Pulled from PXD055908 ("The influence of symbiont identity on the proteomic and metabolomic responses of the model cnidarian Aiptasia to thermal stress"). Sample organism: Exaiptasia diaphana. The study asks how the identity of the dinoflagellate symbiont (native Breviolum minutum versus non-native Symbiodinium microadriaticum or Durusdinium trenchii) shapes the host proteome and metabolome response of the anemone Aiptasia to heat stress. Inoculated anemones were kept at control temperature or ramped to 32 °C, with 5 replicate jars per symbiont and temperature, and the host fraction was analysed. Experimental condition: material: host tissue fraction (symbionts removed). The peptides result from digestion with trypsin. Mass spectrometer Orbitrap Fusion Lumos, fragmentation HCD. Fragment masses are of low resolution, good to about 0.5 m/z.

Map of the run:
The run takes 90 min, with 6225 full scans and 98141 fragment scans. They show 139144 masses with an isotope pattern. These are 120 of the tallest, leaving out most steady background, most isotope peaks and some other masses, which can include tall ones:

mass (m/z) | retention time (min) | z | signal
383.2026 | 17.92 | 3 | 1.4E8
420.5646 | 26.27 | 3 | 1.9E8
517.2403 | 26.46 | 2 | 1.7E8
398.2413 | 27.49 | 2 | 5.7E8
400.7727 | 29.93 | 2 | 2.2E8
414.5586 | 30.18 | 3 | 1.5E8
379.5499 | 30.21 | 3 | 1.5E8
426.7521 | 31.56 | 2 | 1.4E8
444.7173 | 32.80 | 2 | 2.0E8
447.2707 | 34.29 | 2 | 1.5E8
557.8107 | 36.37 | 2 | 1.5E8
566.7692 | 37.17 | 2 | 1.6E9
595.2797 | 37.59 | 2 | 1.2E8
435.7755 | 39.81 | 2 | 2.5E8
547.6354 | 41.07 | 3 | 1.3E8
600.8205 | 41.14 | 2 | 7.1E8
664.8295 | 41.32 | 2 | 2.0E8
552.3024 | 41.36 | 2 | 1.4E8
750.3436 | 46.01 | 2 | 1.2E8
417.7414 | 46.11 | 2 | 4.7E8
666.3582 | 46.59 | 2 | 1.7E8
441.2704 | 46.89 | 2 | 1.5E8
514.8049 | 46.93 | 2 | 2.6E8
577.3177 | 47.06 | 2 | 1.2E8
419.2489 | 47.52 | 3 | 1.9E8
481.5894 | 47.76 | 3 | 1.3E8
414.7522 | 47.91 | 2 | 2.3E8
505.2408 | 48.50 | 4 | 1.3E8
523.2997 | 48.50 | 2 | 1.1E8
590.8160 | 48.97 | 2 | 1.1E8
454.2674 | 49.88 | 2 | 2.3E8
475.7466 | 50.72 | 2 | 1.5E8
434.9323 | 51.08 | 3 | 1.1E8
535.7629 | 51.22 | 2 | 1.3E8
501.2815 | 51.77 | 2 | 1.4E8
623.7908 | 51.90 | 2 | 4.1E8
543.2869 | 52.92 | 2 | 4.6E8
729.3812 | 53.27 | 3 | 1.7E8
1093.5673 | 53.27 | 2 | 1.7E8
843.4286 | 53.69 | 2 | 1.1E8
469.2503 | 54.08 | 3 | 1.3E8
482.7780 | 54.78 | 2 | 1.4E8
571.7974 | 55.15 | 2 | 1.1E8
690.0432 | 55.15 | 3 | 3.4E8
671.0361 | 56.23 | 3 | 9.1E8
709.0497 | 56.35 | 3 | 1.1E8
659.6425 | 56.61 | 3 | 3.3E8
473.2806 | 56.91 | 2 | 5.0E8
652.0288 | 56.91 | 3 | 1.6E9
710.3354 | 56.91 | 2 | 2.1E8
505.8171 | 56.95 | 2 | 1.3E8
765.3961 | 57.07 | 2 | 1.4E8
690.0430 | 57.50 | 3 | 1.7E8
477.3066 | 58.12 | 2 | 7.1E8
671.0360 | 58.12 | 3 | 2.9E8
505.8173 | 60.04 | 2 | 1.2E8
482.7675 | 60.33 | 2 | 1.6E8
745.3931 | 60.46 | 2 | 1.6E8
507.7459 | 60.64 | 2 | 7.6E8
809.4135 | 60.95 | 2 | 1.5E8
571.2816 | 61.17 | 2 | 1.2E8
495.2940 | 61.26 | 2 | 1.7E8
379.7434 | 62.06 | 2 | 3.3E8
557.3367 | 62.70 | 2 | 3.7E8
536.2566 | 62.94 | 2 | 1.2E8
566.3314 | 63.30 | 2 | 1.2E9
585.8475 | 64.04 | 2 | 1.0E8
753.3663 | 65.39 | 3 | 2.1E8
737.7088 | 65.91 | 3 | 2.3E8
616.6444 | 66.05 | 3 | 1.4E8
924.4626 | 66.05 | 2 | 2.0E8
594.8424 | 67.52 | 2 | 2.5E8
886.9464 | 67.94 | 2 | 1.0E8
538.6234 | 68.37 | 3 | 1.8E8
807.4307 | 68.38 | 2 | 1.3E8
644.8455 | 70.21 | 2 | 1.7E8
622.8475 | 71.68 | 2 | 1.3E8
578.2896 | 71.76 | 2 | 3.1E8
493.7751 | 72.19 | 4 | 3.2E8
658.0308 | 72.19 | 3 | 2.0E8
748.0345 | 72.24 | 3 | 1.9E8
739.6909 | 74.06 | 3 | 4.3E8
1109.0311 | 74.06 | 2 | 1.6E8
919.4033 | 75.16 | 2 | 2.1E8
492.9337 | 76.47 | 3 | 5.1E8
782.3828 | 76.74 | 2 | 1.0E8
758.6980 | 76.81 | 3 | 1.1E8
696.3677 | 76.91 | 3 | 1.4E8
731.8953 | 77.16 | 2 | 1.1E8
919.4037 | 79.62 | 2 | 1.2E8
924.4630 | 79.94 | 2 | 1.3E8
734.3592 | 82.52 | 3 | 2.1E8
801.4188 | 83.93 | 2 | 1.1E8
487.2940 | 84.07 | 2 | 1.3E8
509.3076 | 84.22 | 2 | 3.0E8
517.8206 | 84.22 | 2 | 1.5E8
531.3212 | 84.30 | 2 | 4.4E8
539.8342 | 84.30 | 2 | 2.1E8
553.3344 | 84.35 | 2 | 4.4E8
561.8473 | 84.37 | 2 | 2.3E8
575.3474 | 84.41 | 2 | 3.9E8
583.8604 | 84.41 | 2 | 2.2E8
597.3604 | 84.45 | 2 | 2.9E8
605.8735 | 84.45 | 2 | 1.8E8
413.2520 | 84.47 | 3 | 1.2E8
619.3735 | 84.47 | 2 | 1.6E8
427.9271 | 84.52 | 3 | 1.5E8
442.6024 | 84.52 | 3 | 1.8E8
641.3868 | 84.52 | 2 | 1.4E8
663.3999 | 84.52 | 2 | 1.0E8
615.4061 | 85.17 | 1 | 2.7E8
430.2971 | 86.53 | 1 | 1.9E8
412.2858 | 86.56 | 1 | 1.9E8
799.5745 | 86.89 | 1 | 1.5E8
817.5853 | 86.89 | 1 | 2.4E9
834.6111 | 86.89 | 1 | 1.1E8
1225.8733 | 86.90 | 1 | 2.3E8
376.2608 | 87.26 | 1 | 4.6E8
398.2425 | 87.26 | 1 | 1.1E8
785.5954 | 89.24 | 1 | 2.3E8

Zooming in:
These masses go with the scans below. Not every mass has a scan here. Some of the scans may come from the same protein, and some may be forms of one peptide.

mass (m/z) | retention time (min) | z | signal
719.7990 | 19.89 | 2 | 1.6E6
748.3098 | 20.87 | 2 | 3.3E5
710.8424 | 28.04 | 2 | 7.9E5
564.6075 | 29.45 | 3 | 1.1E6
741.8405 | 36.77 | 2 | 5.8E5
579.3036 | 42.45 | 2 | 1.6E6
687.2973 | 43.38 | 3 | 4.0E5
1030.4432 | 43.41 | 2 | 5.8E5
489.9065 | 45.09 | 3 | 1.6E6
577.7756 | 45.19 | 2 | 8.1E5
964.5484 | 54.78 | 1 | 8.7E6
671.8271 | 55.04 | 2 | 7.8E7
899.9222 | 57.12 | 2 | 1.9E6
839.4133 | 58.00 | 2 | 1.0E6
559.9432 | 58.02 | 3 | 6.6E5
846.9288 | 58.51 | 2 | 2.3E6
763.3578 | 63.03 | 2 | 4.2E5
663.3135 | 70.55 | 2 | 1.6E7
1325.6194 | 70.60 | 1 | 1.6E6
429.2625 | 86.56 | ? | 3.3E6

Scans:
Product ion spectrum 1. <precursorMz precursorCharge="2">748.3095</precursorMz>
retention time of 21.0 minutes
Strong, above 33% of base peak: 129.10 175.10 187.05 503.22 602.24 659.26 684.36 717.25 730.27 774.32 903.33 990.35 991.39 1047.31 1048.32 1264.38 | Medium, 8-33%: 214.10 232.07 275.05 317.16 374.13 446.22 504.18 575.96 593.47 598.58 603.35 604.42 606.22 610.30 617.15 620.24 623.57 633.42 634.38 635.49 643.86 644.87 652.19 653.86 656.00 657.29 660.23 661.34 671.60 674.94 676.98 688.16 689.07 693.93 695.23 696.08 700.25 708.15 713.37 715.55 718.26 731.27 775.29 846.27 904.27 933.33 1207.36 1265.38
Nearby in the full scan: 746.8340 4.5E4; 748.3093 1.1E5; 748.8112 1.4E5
Assignments: 175.10: y1, 317.16: y3, 503.22: y4, 602.24: y5, 659.26: y6, 774.32: y7, 903.33: y8, 990.35: y9, 1047.31: y10, 1207.36: y11, 1264.38: y12, 232.07: b3, 214.10: b3-H2O, 603.35: y5 13C, 660.23: y6 13C, 775.29: y7 13C, 904.27: y8 13C, 991.39: y9 13C, 1048.32: y10 13C, 1265.38: y12 13C
Top candidate: SSGGC(+57.02)GSEDGVE(+57.02)AAR, 35%; alternatively SSGGC(+57.02)GSE(+57.02)DGVEAAR, 25%; alternatively SSGGC(+57.02)GSED(+57.02)GVEAAR, 15%
These differ only in where the modification sits.

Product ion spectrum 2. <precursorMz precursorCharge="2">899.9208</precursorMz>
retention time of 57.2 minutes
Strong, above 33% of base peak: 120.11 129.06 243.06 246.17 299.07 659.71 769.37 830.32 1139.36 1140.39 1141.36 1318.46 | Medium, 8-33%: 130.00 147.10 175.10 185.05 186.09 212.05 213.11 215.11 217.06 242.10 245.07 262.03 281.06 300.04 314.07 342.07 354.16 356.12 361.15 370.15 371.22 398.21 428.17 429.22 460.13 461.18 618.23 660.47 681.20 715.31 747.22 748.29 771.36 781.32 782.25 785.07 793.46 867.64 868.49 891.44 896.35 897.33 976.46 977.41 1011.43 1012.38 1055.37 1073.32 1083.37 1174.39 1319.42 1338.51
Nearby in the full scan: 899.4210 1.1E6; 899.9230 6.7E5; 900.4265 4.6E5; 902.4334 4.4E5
Assignments: 147.10: y1, 246.17: y2, 361.15: y3, 460.13: y4, 781.32: y7, 896.35: y8, 1011.43: y9, 1139.36: y11, 262.03: b2, 1338.51: b13, 129.06: y1-H2O, 245.07: b2-NH3, 342.07: b3-NH3, 428.17: b4-H2O
Top candidate: FNPSNVGADDTGYVDVK at M+1, 95%

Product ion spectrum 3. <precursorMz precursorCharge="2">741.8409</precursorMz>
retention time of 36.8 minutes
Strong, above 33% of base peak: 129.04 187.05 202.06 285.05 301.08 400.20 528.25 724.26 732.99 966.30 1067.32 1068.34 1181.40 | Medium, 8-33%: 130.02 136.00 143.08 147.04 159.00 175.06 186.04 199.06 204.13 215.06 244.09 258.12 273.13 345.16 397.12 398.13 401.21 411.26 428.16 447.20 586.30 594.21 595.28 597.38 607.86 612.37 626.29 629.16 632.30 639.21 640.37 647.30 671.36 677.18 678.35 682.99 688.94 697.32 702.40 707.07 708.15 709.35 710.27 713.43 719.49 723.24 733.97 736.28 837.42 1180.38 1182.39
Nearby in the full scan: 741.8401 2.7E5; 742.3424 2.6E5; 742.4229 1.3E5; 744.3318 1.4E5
Assignments: 147.04: y1, 447.20: y4, 594.21: y5, 708.15: y6, 837.42: y7, 966.30: y8, 1067.32: y9, 1180.38: y10, 202.06: b2, 129.04: y1-H2O, 285.05: b3-H2O, 398.13: b4-H2O, 629.16: b6-NH3, 732.99: parent-H2O++, 1068.34: y9 13C
Top candidate: NSTITEENFNDAK, 99%

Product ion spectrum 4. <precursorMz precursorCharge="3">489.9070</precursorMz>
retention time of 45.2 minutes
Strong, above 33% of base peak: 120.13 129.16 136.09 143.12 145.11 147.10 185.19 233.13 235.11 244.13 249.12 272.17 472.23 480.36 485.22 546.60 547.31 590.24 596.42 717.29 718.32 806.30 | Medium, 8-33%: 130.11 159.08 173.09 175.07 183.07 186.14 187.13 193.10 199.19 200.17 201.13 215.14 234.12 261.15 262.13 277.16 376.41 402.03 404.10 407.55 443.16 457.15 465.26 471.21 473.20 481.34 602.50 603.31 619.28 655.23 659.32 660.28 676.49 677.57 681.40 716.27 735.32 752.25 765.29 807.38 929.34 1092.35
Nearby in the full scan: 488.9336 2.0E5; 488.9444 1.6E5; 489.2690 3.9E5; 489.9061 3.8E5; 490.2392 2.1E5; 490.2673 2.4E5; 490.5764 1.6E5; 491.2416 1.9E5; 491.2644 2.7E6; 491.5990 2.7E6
Assignments: 175.07: y1, 272.17: y2, 443.16: y4, 590.24: y5, 407.55: y7++, 929.34: y8, 465.26: y8++, 1092.35: y9, 546.60: y9++, 596.42: y10++, 277.16: b2, 249.12: a2, 120.13: imm F, 136.09: imm Y
Top candidate: IYVYDSHFGNPR, 99%

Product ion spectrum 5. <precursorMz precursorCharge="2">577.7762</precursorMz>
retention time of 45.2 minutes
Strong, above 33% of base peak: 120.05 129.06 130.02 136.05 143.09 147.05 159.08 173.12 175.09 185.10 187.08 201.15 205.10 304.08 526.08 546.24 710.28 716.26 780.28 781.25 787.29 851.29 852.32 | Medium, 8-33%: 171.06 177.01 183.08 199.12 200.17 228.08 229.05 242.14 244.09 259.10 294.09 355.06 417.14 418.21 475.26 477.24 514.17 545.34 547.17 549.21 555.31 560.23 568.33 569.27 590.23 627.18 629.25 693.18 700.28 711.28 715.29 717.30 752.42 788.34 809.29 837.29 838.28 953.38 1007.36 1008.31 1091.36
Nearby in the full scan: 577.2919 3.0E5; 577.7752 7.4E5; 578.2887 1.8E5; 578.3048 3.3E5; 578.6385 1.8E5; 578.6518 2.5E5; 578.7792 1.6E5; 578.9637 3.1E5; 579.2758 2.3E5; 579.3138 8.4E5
Assignments: 175.09: y1, 418.21: y3, 546.24: y4, 693.18: y5, 780.28: y6, 851.29: y7, 1007.36: y9, 205.10: b2, 304.08: b3, 187.08: b2-H2O, 177.01: a2, 159.08: imm W, 781.25: y6 13C, 852.32: y7 13C
Top candidate: FGVASM(+15.99)QGWR, 99%

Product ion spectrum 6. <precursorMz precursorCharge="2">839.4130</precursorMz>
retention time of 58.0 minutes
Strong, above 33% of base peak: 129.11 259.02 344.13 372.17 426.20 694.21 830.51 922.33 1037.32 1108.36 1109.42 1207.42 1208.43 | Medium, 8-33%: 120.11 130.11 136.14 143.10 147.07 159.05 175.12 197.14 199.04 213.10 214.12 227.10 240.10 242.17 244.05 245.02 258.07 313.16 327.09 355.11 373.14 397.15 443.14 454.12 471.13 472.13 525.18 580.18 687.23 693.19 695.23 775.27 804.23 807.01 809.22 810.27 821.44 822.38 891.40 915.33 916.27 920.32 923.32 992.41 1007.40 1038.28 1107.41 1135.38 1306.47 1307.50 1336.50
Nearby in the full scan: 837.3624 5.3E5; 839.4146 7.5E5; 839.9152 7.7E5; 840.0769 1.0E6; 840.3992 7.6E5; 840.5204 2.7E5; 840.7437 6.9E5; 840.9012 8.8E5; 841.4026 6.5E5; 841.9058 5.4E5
Assignments: 175.12: y1, 694.21: y6, 809.22: y7, 922.33: y8, 1037.32: y9, 1108.36: y10, 1207.42: y11, 1306.47: y12, 259.02: b3, 372.17: b4, 471.13: b5, 355.11: b4-NH3, 454.12: b5-NH3, 443.14: a5, 830.51: parent-H2O++, 695.23: y6 13C, 810.27: y7 13C, 923.32: y8 13C, 1038.28: y9 13C, 1109.42: y10 13C, 1208.43: y11 13C, 1307.50: y12 13C
Top candidate: SGNLVVADIDYQGNGR, 99%

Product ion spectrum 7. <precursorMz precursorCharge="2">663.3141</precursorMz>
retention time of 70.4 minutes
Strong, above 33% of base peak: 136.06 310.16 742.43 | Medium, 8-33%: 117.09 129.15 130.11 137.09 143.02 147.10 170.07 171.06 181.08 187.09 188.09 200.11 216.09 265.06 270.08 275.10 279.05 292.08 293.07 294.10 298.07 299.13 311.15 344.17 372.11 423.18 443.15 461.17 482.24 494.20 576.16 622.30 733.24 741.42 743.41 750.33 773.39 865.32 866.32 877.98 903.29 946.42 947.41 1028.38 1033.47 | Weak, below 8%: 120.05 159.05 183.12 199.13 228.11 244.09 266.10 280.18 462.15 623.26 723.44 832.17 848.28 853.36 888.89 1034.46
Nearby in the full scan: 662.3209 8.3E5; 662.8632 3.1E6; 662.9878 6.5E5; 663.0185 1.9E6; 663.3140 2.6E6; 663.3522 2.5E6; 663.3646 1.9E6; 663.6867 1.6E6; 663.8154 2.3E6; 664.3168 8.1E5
Assignments: 147.10: y1, 310.16: y2, 423.18: y3, 494.20: y4, 622.30: y5, 750.33: y6, 865.32: y7, 1028.38: y8, 298.07: b2, 461.17: b3, 576.16: b4, 832.17: b6, 903.29: b7, 129.15: y1-H2O, 292.08: y2-H2O, 293.07: y2-NH3, 848.28: y7-NH3, 443.15: b3-H2O, 270.08: a2, 136.06: imm Y, 159.05: imm W, 866.32: y7 13C
Top candidate: (-17.03)-QWYDQQAIYK, 99%

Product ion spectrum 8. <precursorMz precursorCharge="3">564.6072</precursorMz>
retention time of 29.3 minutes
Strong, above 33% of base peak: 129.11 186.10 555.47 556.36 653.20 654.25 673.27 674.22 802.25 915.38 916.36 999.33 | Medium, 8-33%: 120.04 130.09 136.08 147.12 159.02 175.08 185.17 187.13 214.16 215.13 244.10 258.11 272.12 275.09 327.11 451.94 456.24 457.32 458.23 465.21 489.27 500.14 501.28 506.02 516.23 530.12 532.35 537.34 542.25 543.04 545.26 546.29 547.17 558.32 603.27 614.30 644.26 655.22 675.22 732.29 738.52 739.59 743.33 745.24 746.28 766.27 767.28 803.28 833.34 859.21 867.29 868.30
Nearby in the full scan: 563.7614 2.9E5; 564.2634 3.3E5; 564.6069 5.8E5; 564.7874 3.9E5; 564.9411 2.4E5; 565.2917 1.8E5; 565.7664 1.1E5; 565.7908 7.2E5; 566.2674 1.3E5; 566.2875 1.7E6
Assignments: 147.12: y1, 275.09: y2, 489.27: y4, 603.27: y5, 732.29: y6, 833.34: y7, 272.12: b2, 674.22: b5, 745.24: b6, 653.20: b11++, 129.11: y1-H2O, 258.11: y2-NH3, 244.10: a2, 545.26: b4 or b9++, 675.22: b5 13C
Top candidate: DRLC(+57.02)EANTENTLQK, 99%

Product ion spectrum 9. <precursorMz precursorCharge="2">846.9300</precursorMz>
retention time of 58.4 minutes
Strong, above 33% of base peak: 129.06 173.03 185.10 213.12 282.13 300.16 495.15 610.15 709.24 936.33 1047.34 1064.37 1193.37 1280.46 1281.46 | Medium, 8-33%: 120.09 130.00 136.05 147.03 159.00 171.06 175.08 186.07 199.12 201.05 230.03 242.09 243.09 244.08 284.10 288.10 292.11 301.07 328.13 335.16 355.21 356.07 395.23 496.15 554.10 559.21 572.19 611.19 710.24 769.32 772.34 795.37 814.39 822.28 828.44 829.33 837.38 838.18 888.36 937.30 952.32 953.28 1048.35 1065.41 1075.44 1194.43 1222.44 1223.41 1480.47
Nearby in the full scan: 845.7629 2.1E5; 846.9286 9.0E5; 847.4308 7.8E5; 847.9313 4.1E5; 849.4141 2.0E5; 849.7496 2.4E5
Assignments: 147.03: y1, 335.16: y3, 495.15: y4, 610.15: y5, 709.24: y6, 822.28: y7, 936.33: y8, 1064.37: y9, 1193.37: y10, 1280.46: y11, 1480.47: y13, 213.12: b2, 300.16: b3, 129.06: y1-H2O, 230.03: y2-H2O, 1047.34: y9-NH3, 282.13: b3-H2O, 395.23: b4-H2O, 185.10: a2, 496.15: y4 13C, 710.24: y6 13C, 937.30: y8 13C, 1048.35: y9-NH3 13C, 1065.41: y9 13C, 1194.43: y10 13C, 1281.46: y11 13C
Top candidate: LVSLSEQNLVDC(+57.02)STK, 99%

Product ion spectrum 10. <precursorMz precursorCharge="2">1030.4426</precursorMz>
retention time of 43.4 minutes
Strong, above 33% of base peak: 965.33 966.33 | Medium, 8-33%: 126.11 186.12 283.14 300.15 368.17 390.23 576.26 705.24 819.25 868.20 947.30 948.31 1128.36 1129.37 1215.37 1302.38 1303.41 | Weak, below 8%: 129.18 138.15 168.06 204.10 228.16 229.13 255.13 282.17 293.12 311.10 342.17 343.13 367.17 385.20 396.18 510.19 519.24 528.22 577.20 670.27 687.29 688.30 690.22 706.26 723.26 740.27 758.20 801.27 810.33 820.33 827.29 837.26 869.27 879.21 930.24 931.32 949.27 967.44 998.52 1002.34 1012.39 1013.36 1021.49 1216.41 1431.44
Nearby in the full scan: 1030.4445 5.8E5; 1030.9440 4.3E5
Assignments: 390.23: y3, 519.24: y4, 576.26: y5, 705.24: y6, 868.20: y7, 965.33: y8, 1128.36: y9, 1215.37: y10, 1302.38: y11, 1431.44: y12, 186.12: b2, 300.15: b4, 528.22: b6, 758.20: b8, 129.18: y1-H2O, 687.29: y6-H2O, 947.30: y8-H2O, 948.31: y8-NH3, 168.06: b2-H2O, 282.17: b4-H2O, 283.14: b4-NH3, 396.18: b5-NH3, 510.19: b6-H2O, 740.27: b8-H2O, 827.29: b9-H2O, 385.20: a5, 1021.49: parent-H2O++, 577.20: y5 13C, 706.26: y6 13C, 869.27: y7 13C, 949.27: y8-NH3 13C, 966.33: y8 13C, 1129.37: y9 13C, 1216.41: y10 13C, 1303.41: y11 13C
Top candidate: ANGGIDTESSYPYEGENEK, 99%

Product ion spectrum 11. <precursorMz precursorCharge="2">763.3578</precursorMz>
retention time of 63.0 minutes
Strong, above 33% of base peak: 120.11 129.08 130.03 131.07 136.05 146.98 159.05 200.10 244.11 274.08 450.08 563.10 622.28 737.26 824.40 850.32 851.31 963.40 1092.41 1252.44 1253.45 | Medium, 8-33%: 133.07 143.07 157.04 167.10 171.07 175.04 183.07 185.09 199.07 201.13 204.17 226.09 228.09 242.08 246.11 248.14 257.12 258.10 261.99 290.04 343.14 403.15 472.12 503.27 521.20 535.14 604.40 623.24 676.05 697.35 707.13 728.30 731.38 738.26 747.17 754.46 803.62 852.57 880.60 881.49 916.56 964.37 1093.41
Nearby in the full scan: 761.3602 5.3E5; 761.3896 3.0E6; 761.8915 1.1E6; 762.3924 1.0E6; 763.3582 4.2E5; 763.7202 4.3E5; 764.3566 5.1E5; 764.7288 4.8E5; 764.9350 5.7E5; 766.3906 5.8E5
Assignments: 146.98: y1, 248.14: y2, 521.20: y4, 622.28: y5, 737.26: y6, 850.32: y7, 963.40: y8, 1092.41: y9, 1252.44: y10, 274.08: b2, 563.10: b4, 676.05: b5, 129.08: y1-H2O, 246.11: a2, 535.14: a4, 754.46: parent-H2O++, 623.24: y5 13C, 738.26: y6 13C, 851.31: y7 13C, 964.37: y8 13C, 1093.41: y9 13C, 1253.45: y10 13C
Top candidate: IC(+57.02)C(+57.02)ELLDTC(+57.02)LTK, 99%

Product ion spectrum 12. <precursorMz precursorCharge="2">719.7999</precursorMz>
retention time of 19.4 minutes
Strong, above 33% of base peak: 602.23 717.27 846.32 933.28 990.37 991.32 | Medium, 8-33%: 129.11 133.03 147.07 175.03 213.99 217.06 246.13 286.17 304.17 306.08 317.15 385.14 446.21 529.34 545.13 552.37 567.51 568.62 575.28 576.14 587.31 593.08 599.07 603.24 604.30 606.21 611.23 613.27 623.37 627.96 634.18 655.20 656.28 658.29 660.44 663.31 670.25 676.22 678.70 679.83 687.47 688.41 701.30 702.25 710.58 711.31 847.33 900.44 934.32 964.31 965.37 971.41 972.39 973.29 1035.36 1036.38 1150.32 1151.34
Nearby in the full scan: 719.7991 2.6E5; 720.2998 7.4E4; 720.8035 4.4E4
Assignments: 246.13: y2, 317.15: y3, 446.21: y4, 545.13: y5, 602.23: y6, 717.27: y7, 846.32: y8, 933.28: y9, 990.37: y10, 1150.32: y11, 676.22: y14++, 593.08: b7, 972.39: y10-H2O, 213.99: b3-H2O, 147.07: a2, 175.03: y1 or b2, 710.58: parent-H2O++, 603.24: y6 13C, 847.33: y8 13C, 934.32: y9 13C, 973.29: y10-H2O 13C, 991.32: y10 13C, 1151.34: y11 13C
Top candidate: SSGGC(+57.02)GSEDGVEAAR, 99%

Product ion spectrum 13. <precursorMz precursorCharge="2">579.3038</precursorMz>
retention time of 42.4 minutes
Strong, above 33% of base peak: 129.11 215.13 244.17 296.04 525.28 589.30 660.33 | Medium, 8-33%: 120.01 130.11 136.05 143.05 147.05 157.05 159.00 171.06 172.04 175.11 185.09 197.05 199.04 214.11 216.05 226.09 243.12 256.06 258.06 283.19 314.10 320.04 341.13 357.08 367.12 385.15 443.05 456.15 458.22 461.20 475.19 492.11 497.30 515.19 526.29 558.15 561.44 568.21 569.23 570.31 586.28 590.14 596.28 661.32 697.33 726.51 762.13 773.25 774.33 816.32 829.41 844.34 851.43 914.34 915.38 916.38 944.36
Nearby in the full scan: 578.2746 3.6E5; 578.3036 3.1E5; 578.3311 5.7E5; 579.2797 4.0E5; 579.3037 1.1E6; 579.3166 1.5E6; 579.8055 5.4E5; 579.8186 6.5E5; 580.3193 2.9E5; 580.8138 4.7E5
Assignments: 147.05: y1, 357.08: y3, 456.15: y4, 697.33: y6, 461.20: b4, 129.11: y1-H2O, 283.19: b3-H2O, 443.05: b4-H2O, 226.09: b2-H2O or y2-H2O, 244.17: y2 or b2, 914.34: b8 or y8, 570.31: parent-H2O++
Top candidate: ENGC(+57.02)LQVIPK, 80%

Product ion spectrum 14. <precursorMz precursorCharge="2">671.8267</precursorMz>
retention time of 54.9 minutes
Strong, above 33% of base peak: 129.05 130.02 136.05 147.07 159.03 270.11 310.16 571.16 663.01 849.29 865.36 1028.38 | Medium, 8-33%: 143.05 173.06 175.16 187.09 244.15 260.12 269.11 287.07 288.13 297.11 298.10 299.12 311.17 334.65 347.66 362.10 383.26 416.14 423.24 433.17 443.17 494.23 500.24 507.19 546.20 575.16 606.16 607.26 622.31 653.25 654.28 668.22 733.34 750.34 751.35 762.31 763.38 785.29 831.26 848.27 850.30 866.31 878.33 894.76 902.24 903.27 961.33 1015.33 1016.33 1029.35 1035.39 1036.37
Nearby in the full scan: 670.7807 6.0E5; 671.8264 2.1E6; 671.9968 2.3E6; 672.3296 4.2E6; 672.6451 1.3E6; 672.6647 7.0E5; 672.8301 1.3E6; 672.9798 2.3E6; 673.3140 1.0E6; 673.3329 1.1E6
Relative to scan 7, the neutral mass is about 17.03 Da heavier. The peaks in common include scan 7's y1, y2, y3, y4, y5, y6, y7 and y8. Shifted by that mass: that scan's b6 to 849.29.
Assignments: 147.07: y1, 310.16: y2, 423.24: y3, 494.23: y4, 622.31: y5, 750.34: y6, 865.36: y7, 433.17: y7++, 1028.38: y8, 849.29: b6, 129.05: y1-H2O, 733.34: y6-NH3, 297.11: b2-H2O, 298.10: b2-NH3, 575.16: b4-H2O, 831.26: b6-H2O, 1015.33: b8-H2O, 287.07: a2, 663.01: parent-H2O++, 136.05: imm Y, 159.03: imm W, 751.35: y6 13C, 850.30: b6 13C, 866.31: y7 13C, 1016.33: b8-H2O 13C, 1029.35: y8 13C
Top candidate: QWYDQQAIYK, 99%

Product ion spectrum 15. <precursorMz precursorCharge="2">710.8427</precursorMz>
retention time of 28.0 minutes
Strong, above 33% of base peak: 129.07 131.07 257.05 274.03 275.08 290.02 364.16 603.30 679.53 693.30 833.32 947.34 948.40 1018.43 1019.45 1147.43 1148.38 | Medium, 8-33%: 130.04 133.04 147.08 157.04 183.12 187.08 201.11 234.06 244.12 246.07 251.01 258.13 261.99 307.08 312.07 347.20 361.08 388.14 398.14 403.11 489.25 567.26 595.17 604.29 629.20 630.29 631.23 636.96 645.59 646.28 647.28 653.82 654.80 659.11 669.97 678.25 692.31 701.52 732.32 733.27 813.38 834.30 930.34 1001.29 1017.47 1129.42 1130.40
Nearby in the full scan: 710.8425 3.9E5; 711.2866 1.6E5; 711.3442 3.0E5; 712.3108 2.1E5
Against scan 8, this peptide measures about 271.13 Da lighter. Recurring here: that scan's y1, y4, y5, y6 and y7. Shifted by that mass: scan 8's b5 to 403.11 (b3 here).
Assignments: 147.08: y1, 388.14: y3, 489.25: y4, 603.30: y5, 732.32: y6, 833.32: y7, 947.34: y8, 1018.43: y9, 1147.43: y10, 274.03: b2, 403.11: b3, 129.07: y1-H2O, 257.05: y2-H2O, 930.34: y8-NH3, 1130.40: y10-NH3, 1129.42: b10-NH3, 246.07: a2, 604.29: y5 13C, 834.30: y7 13C, 948.40: y8 13C, 1019.45: y9 13C, 1148.38: y10 13C
Top candidate: LC(+57.02)EANTENTLQK, 99%

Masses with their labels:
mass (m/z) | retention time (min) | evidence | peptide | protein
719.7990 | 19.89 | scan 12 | SSGGC(+57.02)GSEDGVEAAR | SCP domain-containing protein (A0A913XF26)
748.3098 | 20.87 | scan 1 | SSGGC(+57.02)GSEDGVE(+57.02)AAR (only a guess) | SCP domain-containing protein (A0A913XF26), if the peptide is right
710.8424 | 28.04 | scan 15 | LC(+57.02)EANTENTLQK | SUEL-type lectin domain-containing protein (A0A913XXZ4)
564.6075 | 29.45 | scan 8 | DRLC(+57.02)EANTENTLQK | SUEL-type lectin domain-containing protein (A0A913XXZ4)
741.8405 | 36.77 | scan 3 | NSTITEENFNDAK | Uncharacterized protein (A0A913X8X3)
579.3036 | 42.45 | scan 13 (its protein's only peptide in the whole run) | ENGC(+57.02)LQVIPK (uncertain) | Phytanoyl-CoA dioxygenase (A0A913YC09), if the peptide is right (rests on one peptide)
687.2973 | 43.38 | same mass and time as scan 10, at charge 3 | ANGGIDTESSYPYEGENEK | Cathepsin L (A0A913XI18)
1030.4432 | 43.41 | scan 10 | ANGGIDTESSYPYEGENEK | Cathepsin L (A0A913XI18)
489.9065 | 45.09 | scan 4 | IYVYDSHFGNPR | Uncharacterized protein (A0A913X8X3)
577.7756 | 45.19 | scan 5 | FGVASM(+15.99)QGWR | PPM-type phosphatase domain-containing protein (A0A913WUE5)
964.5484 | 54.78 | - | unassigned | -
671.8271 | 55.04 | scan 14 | QWYDQQAIYK | SCP domain-containing protein (A0A913XF26)
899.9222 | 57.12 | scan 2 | FNPSNVGADDTGYVDVK at M+1 | Cathepsin L (A0A913XI18)
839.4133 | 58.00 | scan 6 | SGNLVVADIDYQGNGR | Uncharacterized protein (A0A913X8X3)
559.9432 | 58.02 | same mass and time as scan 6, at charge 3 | SGNLVVADIDYQGNGR | Uncharacterized protein (A0A913X8X3)
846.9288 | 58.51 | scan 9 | LVSLSEQNLVDC(+57.02)STK | Cathepsin L (A0A913XI18)
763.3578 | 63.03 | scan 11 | IC(+57.02)C(+57.02)ELLDTC(+57.02)LTK | PPM-type phosphatase domain-containing protein (A0A913WUE5)
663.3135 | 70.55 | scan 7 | (-17.03)-QWYDQQAIYK | SCP domain-containing protein (A0A913XF26)
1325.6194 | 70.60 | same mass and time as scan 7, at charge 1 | (-17.03)-QWYDQQAIYK | SCP domain-containing protein (A0A913XF26)
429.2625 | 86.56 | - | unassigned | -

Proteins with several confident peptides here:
- Scans 2, 9 and 10: 3 peptides of Cathepsin L (A0A913XI18). These scans cover residues 159-173, 193-211 and 214-230 of its 331 residues.
- Scans 3, 4 and 6: 3 peptides of Uncharacterized protein (A0A913X8X3). These scans cover residues 74-86, 282-297 and 385-396 of its 494 residues.
- Scans 5 and 11: 2 peptides of PPM-type phosphatase domain-containing protein (A0A913WUE5). These scans cover residues 24-33 and 270-281 of its 390 residues.
- Scans 7, 12 and 14: 2 peptides of SCP domain-containing protein (A0A913XF26). These scans cover residues 34-58 of its 100 residues. Scan 1 may belong here too.
- Scans 8 and 15: 2 peptides of SUEL-type lectin domain-containing protein (A0A913XXZ4). These scans cover residues 207-220 of its 292 residues.